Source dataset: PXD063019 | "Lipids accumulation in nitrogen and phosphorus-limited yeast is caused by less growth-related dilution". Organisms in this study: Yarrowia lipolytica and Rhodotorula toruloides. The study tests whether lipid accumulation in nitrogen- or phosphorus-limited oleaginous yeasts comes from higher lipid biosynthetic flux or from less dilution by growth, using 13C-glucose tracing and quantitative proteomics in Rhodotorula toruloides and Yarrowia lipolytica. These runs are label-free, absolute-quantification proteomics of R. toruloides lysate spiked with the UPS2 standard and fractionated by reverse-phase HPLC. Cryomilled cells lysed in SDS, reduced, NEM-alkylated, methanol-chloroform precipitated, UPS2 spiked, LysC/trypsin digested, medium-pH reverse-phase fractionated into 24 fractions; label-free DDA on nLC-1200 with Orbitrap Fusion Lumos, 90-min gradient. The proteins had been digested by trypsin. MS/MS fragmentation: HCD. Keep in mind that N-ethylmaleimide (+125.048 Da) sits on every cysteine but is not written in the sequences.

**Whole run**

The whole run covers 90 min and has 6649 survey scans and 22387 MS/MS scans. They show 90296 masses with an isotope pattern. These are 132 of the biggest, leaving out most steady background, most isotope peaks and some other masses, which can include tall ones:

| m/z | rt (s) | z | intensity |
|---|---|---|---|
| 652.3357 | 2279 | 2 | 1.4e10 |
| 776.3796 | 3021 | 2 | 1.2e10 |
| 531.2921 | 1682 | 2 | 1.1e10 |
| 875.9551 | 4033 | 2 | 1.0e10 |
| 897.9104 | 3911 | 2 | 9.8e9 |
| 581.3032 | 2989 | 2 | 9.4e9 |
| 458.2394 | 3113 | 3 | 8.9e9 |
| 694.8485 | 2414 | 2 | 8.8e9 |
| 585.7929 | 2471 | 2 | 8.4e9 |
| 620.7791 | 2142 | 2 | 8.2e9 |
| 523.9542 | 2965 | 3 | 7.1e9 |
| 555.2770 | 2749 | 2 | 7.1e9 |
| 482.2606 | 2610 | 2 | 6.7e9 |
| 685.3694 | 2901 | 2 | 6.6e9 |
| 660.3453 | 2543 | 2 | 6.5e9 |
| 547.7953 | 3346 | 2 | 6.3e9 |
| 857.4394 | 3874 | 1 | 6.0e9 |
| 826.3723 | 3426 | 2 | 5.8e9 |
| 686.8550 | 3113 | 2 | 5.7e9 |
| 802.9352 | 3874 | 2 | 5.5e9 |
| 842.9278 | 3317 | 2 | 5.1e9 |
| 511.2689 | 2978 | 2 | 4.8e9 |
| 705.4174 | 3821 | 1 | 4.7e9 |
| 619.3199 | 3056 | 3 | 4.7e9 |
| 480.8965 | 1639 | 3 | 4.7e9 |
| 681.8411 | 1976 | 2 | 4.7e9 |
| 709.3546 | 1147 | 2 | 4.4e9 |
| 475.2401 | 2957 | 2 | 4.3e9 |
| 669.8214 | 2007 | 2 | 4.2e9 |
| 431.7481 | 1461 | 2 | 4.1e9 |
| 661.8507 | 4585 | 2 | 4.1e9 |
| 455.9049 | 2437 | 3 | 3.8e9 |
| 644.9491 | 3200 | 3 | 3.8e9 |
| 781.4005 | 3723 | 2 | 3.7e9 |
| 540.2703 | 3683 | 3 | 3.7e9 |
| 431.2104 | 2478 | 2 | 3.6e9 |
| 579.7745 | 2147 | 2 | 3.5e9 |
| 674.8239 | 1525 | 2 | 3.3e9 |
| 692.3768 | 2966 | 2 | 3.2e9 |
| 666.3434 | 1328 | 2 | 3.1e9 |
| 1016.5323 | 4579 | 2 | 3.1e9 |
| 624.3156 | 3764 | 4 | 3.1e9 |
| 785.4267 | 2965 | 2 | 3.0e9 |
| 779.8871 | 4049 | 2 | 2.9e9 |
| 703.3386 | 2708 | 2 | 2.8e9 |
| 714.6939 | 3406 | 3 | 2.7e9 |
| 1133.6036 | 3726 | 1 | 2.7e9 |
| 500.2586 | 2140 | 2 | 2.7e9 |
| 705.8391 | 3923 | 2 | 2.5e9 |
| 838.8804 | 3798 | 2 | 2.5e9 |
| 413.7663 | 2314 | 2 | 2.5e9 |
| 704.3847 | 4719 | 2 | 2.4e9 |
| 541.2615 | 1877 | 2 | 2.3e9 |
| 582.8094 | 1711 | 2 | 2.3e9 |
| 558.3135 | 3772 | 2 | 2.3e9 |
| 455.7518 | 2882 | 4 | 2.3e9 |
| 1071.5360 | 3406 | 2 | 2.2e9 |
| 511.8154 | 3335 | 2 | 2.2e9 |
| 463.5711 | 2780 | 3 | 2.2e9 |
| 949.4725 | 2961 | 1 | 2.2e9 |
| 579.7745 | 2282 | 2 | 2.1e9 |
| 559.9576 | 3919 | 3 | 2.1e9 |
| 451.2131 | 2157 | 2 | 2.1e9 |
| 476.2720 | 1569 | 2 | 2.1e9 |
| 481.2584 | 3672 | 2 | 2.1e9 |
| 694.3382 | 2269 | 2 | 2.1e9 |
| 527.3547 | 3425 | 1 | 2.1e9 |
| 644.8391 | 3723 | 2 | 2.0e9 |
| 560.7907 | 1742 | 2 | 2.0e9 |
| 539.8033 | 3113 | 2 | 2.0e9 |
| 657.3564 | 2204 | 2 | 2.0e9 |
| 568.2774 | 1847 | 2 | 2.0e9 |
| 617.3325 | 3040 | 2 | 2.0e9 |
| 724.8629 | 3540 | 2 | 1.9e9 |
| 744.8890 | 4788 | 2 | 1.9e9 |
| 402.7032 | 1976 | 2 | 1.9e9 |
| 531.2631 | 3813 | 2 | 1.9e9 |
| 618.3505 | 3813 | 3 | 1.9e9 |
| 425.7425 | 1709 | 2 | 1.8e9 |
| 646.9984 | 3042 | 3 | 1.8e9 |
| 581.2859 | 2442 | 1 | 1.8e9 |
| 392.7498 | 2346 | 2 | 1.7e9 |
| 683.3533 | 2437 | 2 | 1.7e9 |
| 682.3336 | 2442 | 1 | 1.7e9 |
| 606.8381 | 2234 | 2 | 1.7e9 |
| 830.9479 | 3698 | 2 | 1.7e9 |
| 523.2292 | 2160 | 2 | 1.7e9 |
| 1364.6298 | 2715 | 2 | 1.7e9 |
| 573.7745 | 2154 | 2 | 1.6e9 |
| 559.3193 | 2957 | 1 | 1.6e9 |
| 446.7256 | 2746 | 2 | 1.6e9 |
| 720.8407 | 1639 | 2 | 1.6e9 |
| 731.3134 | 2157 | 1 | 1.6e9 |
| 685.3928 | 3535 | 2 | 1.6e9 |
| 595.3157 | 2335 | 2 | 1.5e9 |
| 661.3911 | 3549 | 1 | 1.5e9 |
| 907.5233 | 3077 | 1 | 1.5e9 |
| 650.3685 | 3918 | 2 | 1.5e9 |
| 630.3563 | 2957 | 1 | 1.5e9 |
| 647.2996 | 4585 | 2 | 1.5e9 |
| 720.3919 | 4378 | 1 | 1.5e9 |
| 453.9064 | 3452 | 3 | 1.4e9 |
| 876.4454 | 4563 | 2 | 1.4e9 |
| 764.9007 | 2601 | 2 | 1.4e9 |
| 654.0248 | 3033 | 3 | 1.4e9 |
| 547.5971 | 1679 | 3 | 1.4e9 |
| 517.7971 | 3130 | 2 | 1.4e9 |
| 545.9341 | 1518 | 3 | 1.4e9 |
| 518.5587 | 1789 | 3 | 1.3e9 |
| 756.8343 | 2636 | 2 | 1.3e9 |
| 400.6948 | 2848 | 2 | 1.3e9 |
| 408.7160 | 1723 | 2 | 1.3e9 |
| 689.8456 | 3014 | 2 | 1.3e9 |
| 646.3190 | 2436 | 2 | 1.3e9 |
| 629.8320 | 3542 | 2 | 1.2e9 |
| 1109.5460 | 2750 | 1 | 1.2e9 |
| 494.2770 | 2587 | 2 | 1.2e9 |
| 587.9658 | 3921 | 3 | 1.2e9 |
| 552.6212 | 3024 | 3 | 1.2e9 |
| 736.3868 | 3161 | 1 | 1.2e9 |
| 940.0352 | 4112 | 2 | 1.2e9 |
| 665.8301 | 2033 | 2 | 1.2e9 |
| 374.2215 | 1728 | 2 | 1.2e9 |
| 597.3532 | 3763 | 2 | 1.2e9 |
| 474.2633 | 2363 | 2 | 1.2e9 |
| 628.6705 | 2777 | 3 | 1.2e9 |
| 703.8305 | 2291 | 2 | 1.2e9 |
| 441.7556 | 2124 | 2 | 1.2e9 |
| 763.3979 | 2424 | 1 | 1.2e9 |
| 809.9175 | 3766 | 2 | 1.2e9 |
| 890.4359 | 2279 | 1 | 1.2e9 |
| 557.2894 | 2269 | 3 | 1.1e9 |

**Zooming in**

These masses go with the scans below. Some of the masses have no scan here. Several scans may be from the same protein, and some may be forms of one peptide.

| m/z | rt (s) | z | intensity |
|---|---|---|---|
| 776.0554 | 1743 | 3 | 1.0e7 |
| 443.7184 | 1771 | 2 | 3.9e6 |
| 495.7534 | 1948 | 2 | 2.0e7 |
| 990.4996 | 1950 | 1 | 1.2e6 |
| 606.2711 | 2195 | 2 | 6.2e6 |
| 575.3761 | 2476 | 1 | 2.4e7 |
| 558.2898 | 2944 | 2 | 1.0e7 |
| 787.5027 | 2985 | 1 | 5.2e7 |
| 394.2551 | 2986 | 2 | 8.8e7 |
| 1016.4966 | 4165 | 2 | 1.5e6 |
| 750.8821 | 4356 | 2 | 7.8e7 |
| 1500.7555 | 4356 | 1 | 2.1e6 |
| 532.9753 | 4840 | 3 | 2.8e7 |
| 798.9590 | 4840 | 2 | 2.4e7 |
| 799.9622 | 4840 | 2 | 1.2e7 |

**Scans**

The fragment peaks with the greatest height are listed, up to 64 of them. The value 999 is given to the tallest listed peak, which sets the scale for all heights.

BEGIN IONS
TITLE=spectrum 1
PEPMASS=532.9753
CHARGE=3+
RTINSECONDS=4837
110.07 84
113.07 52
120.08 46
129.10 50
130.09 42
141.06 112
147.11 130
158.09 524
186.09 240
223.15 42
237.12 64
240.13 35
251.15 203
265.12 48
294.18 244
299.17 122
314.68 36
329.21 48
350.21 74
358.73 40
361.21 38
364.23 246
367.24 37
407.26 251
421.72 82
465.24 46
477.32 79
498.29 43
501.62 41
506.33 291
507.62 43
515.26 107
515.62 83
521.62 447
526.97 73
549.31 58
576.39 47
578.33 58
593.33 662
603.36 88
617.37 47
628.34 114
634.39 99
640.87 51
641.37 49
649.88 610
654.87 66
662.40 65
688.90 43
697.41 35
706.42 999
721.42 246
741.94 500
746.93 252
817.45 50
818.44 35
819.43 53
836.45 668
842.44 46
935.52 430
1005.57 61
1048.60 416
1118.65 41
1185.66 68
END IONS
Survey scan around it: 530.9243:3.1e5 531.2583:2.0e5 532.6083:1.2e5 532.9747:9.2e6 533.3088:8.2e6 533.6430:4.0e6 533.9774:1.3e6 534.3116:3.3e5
Best match: NALLHLVDSQVLFK (secure, 99%)
Protein: Phosphotransferase (FGENESH: predicted gene_12.176, A0A0K3CNU2)
What each peak is: [(110.07, "immonium H"), (120.08, "immonium F"), (129.10, "y1-18"), (130.09, "y1-17"), (147.11, "y1"), (158.09, "a2"), (186.09, "b2"), (223.15, "internal LH-28"), (251.15, "internal LH"), (294.18, "y2"), (299.17, "b3"), (361.21, "y6(2+)"), (364.23, "internal LLH"), (407.26, "y3"), (465.24, "internal HLVD"), (477.32, "internal LLHL"), (506.33, "y4"), (526.97, "p-18(3+)"), (549.31, "b5"), (593.33, "y10(2+)"), (617.37, "y5-17"), (634.39, "y5"), (640.87, "y11-18(2+)"), (641.37, "y11-17(2+)"), (649.88, "y11(2+)"), (662.40, "b6"), (697.41, "y12-18(2+)"), (706.42, "y12(2+)"), (721.42, "y6"), (741.94, "y13(2+)"), (818.44, "y7-18"), (819.43, "y7-17"), (836.45, "y7"), (935.52, "y8"), (1048.60, "y9"), (1185.66, "y10")]

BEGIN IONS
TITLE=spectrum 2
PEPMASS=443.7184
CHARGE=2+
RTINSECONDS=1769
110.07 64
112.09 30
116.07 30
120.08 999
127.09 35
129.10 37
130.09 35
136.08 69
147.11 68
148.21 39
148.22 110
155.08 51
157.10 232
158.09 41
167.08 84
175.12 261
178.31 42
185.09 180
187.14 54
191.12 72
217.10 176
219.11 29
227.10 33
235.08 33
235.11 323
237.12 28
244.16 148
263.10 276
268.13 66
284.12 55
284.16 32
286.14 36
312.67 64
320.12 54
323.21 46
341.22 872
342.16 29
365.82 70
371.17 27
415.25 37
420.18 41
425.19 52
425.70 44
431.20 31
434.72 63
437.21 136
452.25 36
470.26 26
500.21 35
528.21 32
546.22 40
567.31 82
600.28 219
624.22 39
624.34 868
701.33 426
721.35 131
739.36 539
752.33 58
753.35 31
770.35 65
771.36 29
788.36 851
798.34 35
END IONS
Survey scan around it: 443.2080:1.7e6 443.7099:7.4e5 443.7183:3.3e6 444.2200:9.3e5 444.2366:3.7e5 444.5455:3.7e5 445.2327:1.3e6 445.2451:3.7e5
Best match: FDGPEPPK (secure, 99%)
Protein: BY PROTMAP: gi|647397343|emb|CDR40319.1| RHTO0S05e01420g1_1 [Rhodosporidium toruloides] (FGENESH: predicted gene_6.480, A0A0K3CGH5)
What each peak is: [(120.08, "immonium F"), (127.09, "internal GP-28"), (129.10, "y1-18"), (130.09, "y1-17"), (147.11, "y1"), (155.08, "internal GP"), (227.10, "internal PE"), (235.11, "a2"), (244.16, "y2"), (263.10, "b2"), (284.12, "internal GPE"), (284.16, "y5(2+)"), (312.67, "y6(2+)"), (320.12, "b3"), (323.21, "y3-18"), (341.22, "y3"), (434.72, "p-18(2+)"), (452.25, "y4-18"), (470.26, "y4"), (528.21, "b5-18"), (546.22, "b5"), (567.31, "y5"), (624.34, "y6"), (721.35, "y7-18"), (739.36, "y7")]

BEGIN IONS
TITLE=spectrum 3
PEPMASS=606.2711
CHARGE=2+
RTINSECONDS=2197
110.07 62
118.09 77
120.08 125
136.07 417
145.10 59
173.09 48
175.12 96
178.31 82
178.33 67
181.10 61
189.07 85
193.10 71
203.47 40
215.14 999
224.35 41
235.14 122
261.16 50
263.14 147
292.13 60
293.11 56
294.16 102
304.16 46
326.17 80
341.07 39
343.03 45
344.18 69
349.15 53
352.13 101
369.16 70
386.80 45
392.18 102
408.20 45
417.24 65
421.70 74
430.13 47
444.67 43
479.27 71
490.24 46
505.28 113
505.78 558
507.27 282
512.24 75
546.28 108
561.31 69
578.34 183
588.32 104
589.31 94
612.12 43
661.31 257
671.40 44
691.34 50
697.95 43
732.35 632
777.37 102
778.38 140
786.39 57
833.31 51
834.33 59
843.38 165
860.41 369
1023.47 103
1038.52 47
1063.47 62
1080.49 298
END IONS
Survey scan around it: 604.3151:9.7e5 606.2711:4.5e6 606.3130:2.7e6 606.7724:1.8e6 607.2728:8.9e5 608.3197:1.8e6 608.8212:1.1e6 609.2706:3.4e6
Best match: MGYQADELER (secure, 99%)
Protein: Phosphotransferase (FGENESH: predicted gene_12.176, A0A0K3CNU2)
What each peak is: [(136.07, "immonium Y"), (175.12, "y1"), (189.07, "b2"), (304.16, "y2"), (352.13, "b3"), (417.24, "y3"), (421.70, "y7-18(2+)"), (512.24, "y8(2+)"), (546.28, "y4"), (661.31, "y5"), (732.35, "y6"), (843.38, "y7-17"), (860.41, "y7"), (1023.47, "y8"), (1063.47, "y9-17"), (1080.49, "y9")]

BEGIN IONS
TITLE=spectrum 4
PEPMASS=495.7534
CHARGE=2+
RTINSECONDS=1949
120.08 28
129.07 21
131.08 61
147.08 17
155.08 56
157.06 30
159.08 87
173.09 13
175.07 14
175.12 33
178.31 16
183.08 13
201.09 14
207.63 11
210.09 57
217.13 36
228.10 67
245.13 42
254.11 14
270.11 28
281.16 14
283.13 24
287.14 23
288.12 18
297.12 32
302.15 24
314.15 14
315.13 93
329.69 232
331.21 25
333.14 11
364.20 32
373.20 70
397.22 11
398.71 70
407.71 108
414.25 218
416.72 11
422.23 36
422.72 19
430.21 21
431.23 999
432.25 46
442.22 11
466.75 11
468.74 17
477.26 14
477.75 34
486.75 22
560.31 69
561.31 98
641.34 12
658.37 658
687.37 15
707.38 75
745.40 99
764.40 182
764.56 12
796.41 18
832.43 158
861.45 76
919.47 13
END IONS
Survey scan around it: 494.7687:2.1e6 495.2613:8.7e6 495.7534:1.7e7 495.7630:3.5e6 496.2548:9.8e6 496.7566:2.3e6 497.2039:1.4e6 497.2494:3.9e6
Best match: ASSSPFPAAR (secure, 99%)
Protein: HMG box domain-containing protein (AAT19DRAFT_13946, A0A2T0AA86)
What each peak is: [(120.08, "immonium F"), (131.08, "a2"), (147.08, "internal SS-28"), (157.06, "internal SS-18"), (159.08, "b2"), (175.07, "internal SS"), (175.12, "y1"), (217.13, "internal PF-28"), (228.10, "b3-18"), (245.13, "internal PF"), (281.16, "y5(2+)"), (315.13, "b4-18"), (329.69, "y6(2+)"), (333.14, "b4"), (364.20, "y7-18(2+)"), (373.20, "y7(2+)"), (397.22, "y4-17"), (407.71, "y8-18(2+)"), (414.25, "y4"), (416.72, "y8(2+)"), (486.75, "p-18(2+)"), (561.31, "y5"), (641.34, "y6-17"), (658.37, "y6"), (745.40, "y7"), (832.43, "y8"), (919.47, "y9")]

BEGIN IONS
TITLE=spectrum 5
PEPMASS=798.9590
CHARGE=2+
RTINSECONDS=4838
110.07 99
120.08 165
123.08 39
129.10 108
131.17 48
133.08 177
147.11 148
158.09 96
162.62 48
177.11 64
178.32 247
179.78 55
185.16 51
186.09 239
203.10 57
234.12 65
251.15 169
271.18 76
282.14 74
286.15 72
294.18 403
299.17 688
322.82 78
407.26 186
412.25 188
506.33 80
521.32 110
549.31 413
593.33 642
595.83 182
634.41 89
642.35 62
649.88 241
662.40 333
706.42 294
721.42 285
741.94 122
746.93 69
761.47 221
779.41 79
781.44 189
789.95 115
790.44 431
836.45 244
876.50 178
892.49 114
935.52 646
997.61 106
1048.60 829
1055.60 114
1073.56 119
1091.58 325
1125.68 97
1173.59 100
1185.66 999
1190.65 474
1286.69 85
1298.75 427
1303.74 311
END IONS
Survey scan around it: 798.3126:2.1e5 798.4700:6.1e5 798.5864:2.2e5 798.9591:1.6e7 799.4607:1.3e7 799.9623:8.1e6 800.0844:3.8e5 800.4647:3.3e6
The same neutral mass as scan 1, in a different charge state and at about the same time. Shared peaks include scan 1's y7, y8, y9, y10, y10(2+), y11(2+), y12(2+) and y13(2+).
Best match: NALLHLVDSQVLFK (secure, 99%)
Protein: Phosphotransferase (FGENESH: predicted gene_12.176, A0A0K3CNU2)
What each peak is: [(110.07, "immonium H"), (120.08, "immonium F"), (129.10, "y1-18"), (147.11, "y1"), (158.09, "a2"), (186.09, "b2"), (251.15, "internal LH"), (271.18, "a3"), (282.14, "b3-17"), (294.18, "y2"), (299.17, "b3"), (407.26, "y3"), (412.25, "b4"), (506.33, "y4"), (521.32, "a5"), (549.31, "b5"), (593.33, "y10(2+)"), (595.83, "b11(2+)"), (634.41, "a6"), (649.88, "y11(2+)"), (662.40, "b6"), (706.42, "y12(2+)"), (721.42, "y6"), (741.94, "y13(2+)"), (761.47, "b7"), (789.95, "p-18(2+)"), (790.44, "p-17(2+)"), (836.45, "y7"), (876.50, "b8"), (935.52, "y8"), (1048.60, "y9"), (1073.56, "b10-18"), (1091.58, "b10"), (1185.66, "y10"), (1190.65, "b11"), (1286.69, "b12-17"), (1298.75, "y11"), (1303.74, "b12")]

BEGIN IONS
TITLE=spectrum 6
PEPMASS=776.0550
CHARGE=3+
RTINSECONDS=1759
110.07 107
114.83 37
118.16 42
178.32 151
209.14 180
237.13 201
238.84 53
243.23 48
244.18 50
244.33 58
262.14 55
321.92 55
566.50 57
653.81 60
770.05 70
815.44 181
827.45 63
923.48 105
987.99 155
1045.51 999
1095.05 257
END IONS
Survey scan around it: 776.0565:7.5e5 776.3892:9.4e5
Best match: HVDESEPQRPQPVPAQGAEVR (probable, 90%)
Protein: Putative ribonuclease E (FGENESH: predicted gene_16.84, A0A0K3CR66)
What each peak is: [(110.07, "immonium H"), (209.14, "a2"), (237.13, "b2"), (770.05, "p-18(3+)"), (815.44, "y15(2+)"), (827.45, "y8"), (923.48, "y17(2+)"), (987.99, "y18(2+)"), (1045.51, "y19(2+)"), (1095.05, "y20(2+)")]

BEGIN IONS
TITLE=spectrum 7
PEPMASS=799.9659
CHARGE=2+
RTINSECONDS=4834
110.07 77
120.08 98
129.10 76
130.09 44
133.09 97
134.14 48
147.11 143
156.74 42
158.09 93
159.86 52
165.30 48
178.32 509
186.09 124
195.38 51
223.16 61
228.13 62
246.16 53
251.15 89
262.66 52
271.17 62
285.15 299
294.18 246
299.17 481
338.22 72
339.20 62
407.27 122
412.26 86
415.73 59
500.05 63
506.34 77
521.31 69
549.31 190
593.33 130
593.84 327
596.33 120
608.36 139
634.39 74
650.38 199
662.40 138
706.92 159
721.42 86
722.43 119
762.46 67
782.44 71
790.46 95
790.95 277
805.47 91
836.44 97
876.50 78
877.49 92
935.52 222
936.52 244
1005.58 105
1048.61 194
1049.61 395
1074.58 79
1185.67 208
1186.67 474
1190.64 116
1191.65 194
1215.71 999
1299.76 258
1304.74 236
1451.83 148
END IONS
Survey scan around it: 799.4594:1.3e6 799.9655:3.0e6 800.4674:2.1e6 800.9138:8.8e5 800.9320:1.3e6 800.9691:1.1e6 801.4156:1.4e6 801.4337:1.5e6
Best match: NALLHLVDSQVLFK picked at isotope +2 (probable, 90%)
Protein: Phosphotransferase (FGENESH: predicted gene_12.176, A0A0K3CNU2)
What each peak is: [(110.07, "immonium H"), (120.08, "immonium F"), (129.10, "y1-18"), (130.09, "y1-17"), (147.11, "y1"), (158.09, "a2"), (186.09, "b2"), (271.17, "a3"), (294.18, "y2"), (299.17, "b3"), (407.27, "y3"), (412.26, "b4"), (506.34, "y4"), (549.31, "b5"), (593.33, "y10(2+)"), (593.84, "y10(2+) 13C"), (634.39, "y5"), (662.40, "b6"), (721.42, "y6"), (722.43, "y6 13C"), (790.46, "p-17(2+)"), (836.44, "y7"), (876.50, "b8"), (935.52, "y8"), (936.52, "y8 13C"), (1048.61, "y9"), (1049.61, "y9 13C"), (1185.67, "y10"), (1186.67, "y10 13C"), (1190.64, "b11"), (1191.65, "b11 13C")]

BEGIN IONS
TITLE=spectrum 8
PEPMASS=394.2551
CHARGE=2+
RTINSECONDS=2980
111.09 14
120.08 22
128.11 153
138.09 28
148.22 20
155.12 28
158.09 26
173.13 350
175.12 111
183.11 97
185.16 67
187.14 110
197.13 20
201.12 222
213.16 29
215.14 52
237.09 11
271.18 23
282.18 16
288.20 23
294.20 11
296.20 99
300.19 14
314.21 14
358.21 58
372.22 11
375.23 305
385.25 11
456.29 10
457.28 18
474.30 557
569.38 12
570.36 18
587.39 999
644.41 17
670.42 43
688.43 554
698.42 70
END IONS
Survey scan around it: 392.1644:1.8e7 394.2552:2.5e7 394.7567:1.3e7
Best match: VTLVSLR (secure, 99%)
Protein: BY PROTMAP: gi|472582732|gb|EMS20403.1| protein of heat shock protein Hsp70 family [Rhodosporidium toruloides NP11] gi|647401986|emb|CDR48293.1| RHTO0S17e00562g1_1 [Rhodosporidium toruloides] (FGENESH: predicted gene_13.127, A0A0K3CT81)
What each peak is: [(158.09, "y1-17"), (173.13, "a2"), (175.12, "y1"), (183.11, "b2-18"), (185.16, "internal LV-28"), (187.14, "internal TL-28"), (197.13, "internal TL-18"), (201.12, "b2"), (213.16, "internal LV"), (215.14, "internal TL"), (271.18, "y2-17"), (282.18, "internal LVS-18"), (288.20, "y2"), (294.20, "y5(2+)"), (296.20, "b3-18"), (300.19, "internal LVS"), (314.21, "b3"), (358.21, "y3-17"), (375.23, "y3"), (385.25, "p-18(2+)"), (456.29, "y4-18"), (457.28, "y4-17"), (474.30, "y4"), (569.38, "y5-18"), (570.36, "y5-17"), (587.39, "y5"), (670.42, "y6-18"), (688.43, "y6")]

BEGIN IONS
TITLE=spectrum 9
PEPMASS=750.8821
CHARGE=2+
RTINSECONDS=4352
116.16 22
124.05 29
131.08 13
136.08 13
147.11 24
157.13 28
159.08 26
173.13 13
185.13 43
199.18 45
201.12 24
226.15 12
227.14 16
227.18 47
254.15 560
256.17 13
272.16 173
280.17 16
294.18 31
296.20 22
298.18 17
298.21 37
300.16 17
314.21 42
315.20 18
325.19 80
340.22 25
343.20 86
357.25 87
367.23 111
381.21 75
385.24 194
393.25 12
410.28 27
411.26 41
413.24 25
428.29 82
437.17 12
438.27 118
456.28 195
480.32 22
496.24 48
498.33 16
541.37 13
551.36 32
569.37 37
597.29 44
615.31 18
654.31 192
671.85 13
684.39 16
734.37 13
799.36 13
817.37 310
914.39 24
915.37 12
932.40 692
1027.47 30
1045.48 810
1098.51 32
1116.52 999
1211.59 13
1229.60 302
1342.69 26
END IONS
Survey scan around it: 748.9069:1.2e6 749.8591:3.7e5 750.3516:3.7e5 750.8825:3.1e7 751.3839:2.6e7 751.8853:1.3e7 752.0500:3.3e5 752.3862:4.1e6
Best match: ASLLAIDYGTDSFK (secure, 99%)
Protein: BY PROTMAP: gi|472582732|gb|EMS20403.1| protein of heat shock protein Hsp70 family [Rhodosporidium toruloides NP11] gi|647401986|emb|CDR48293.1| RHTO0S17e00562g1_1 [Rhodosporidium toruloides] (FGENESH: predicted gene_13.127, A0A0K3CT81)
What each peak is: [(131.08, "a2"), (136.08, "immonium Y"), (147.11, "y1"), (157.13, "internal LA-28"), (159.08, "b2"), (173.13, "internal SL-28"), (185.13, "internal LA"), (199.18, "internal LL-28"), (201.12, "internal SL"), (227.18, "internal LL"), (254.15, "b3-18"), (272.16, "b3"), (294.18, "y2"), (296.20, "internal SLL-18"), (298.21, "internal LLA"), (300.16, "internal AID"), (314.21, "internal SLL"), (357.25, "a4"), (367.23, "b4-18"), (381.21, "y3"), (385.24, "b4"), (413.24, "internal LAID"), (428.29, "a5"), (437.17, "internal DYGT"), (438.27, "b5-18"), (456.28, "b5"), (496.24, "y4"), (541.37, "a6"), (551.36, "b6-18"), (569.37, "b6"), (597.29, "y5"), (615.31, "y11(2+)"), (654.31, "y6"), (671.85, "y12(2+)"), (684.39, "b7"), (799.36, "y7-18"), (817.37, "y7"), (914.39, "y8-18"), (915.37, "y8-17"), (932.40, "y8"), (1027.47, "y9-18"), (1045.48, "y9"), (1098.51, "y10-18"), (1116.52, "y10"), (1211.59, "y11-18"), (1229.60, "y11"), (1342.69, "y12")]

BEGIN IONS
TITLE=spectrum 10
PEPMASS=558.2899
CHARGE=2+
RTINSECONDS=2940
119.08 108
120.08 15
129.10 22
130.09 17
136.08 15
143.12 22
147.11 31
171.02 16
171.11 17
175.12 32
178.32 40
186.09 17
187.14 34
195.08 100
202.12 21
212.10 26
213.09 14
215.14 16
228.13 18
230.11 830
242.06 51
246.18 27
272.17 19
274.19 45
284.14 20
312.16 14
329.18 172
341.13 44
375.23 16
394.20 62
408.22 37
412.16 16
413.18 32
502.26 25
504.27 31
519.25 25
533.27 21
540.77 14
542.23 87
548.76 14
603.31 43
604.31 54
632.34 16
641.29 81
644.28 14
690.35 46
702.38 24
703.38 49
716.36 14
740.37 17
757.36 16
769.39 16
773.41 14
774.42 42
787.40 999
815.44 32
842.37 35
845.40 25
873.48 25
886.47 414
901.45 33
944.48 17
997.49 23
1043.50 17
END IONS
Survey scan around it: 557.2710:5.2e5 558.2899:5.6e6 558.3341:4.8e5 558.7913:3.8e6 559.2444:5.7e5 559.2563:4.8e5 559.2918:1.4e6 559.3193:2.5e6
Best match: TQVPWEEVK (secure, 99%)
Protein: Mechanosensitive ion channel protein (FGENESH: predicted gene_3.62, A0A0K3CB35)
What each peak is: [(129.10, "y1-18"), (130.09, "y1-17"), (147.11, "y1"), (202.12, "a2"), (212.10, "b2-18"), (213.09, "b2-17"), (228.13, "internal QV"), (230.11, "b2"), (246.18, "y2"), (284.14, "internal PW"), (312.16, "b3-17"), (329.18, "b3"), (375.23, "y3"), (394.20, "y6(2+)"), (408.22, "b4-18"), (413.18, "internal PWE"), (504.27, "y4"), (542.23, "internal PWEE"), (641.29, "internal PWEEV"), (690.35, "y5"), (769.39, "y6-18"), (787.40, "y6"), (886.47, "y7"), (997.49, "y8-17")]

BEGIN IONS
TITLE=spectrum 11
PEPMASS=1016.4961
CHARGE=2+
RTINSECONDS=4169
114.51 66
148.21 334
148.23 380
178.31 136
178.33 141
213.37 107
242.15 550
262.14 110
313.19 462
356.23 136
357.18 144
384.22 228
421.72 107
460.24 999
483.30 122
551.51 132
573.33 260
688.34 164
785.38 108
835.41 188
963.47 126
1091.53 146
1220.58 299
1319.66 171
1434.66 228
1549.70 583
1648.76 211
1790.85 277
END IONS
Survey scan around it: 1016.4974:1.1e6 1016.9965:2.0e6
Best match: LQAAVDDVEQQFDLPTDK (secure, 99%)
Protein: Phosphotransferase (FGENESH: predicted gene_12.176, A0A0K3CNU2)
What each peak is: [(242.15, "b2"), (262.14, "y2"), (313.19, "b3"), (356.23, "a4"), (357.18, "internal VEQ"), (384.22, "b4"), (460.24, "y4"), (483.30, "b5"), (573.33, "y5"), (688.34, "y6"), (835.41, "y7"), (963.47, "y8"), (1091.53, "y9"), (1220.58, "y10"), (1319.66, "y11"), (1434.66, "y12"), (1549.70, "y13"), (1648.76, "y14"), (1790.85, "y16")]

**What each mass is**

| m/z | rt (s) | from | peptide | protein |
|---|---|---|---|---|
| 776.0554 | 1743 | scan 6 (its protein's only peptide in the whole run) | HVDESEPQRPQPVPAQGAEVR | Putative ribonuclease E (A0A0K3CR66) (rests on one peptide) |
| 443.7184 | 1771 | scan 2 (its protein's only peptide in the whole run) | FDGPEPPK | BY PROTMAP: gi|647397343|emb|CDR40319.1| RHTO0S05e01420g1_1 [Rhodosporidium toruloides] (A0A0K3CGH5) (rests on one peptide) |
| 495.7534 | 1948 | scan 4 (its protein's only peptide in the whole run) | ASSSPFPAAR | HMG box domain-containing protein (A0A2T0AA86) (rests on one peptide) |
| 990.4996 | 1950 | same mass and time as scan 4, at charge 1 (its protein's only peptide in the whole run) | ASSSPFPAAR | HMG box domain-containing protein (A0A2T0AA86) (rests on one peptide) |
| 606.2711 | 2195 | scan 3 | MGYQADELER | Phosphotransferase (A0A0K3CNU2) |
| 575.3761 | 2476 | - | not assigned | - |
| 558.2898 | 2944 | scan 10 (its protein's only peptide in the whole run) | TQVPWEEVK | Mechanosensitive ion channel protein (A0A0K3CB35) (rests on one peptide) |
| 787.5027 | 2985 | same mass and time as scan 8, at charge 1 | VTLVSLR | BY PROTMAP: gi|472582732|gb|EMS20403.1| protein of heat shock protein Hsp70 family [Rhodosporidium toruloides NP11] gi|647401986|emb|CDR48293.1| RHTO0S17e00562g1_1 [Rhodosporidium toruloides] (A0A0K3CT81) |
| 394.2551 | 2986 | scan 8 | VTLVSLR | BY PROTMAP: gi|472582732|gb|EMS20403.1| protein of heat shock protein Hsp70 family [Rhodosporidium toruloides NP11] gi|647401986|emb|CDR48293.1| RHTO0S17e00562g1_1 [Rhodosporidium toruloides] (A0A0K3CT81) |
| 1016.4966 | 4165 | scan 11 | LQAAVDDVEQQFDLPTDK | Phosphotransferase (A0A0K3CNU2) |
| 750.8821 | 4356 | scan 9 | ASLLAIDYGTDSFK | BY PROTMAP: gi|472582732|gb|EMS20403.1| protein of heat shock protein Hsp70 family [Rhodosporidium toruloides NP11] gi|647401986|emb|CDR48293.1| RHTO0S17e00562g1_1 [Rhodosporidium toruloides] (A0A0K3CT81) |
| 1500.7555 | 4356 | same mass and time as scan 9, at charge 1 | ASLLAIDYGTDSFK | BY PROTMAP: gi|472582732|gb|EMS20403.1| protein of heat shock protein Hsp70 family [Rhodosporidium toruloides NP11] gi|647401986|emb|CDR48293.1| RHTO0S17e00562g1_1 [Rhodosporidium toruloides] (A0A0K3CT81) |
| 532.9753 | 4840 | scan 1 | NALLHLVDSQVLFK | Phosphotransferase (A0A0K3CNU2) |
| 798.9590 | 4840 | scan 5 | NALLHLVDSQVLFK | Phosphotransferase (A0A0K3CNU2) |
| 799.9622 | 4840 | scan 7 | NALLHLVDSQVLFK picked at isotope +2 | Phosphotransferase (A0A0K3CNU2) |

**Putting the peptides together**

- Scans 1, 3, 5, 7 and 11: 3 peptides of Phosphotransferase (FGENESH: predicted gene_12.176, A0A0K3CNU2). These scans cover residues 19-36, 252-261 and 322-335 of its 504 residues.
- Scans 8 and 9: 2 peptides of BY PROTMAP: gi|472582732|gb|EMS20403.1| protein of heat shock protein Hsp70 family [Rhodosporidium toruloides NP11] gi|647401986|emb|CDR48293.1| RHTO0S17e00562g1_1 [Rhodosporidium toruloides] (FGENESH: predicted gene_13.127, A0A0K3CT81). These scans cover residues 35-48 and 237-243 of its 891 residues.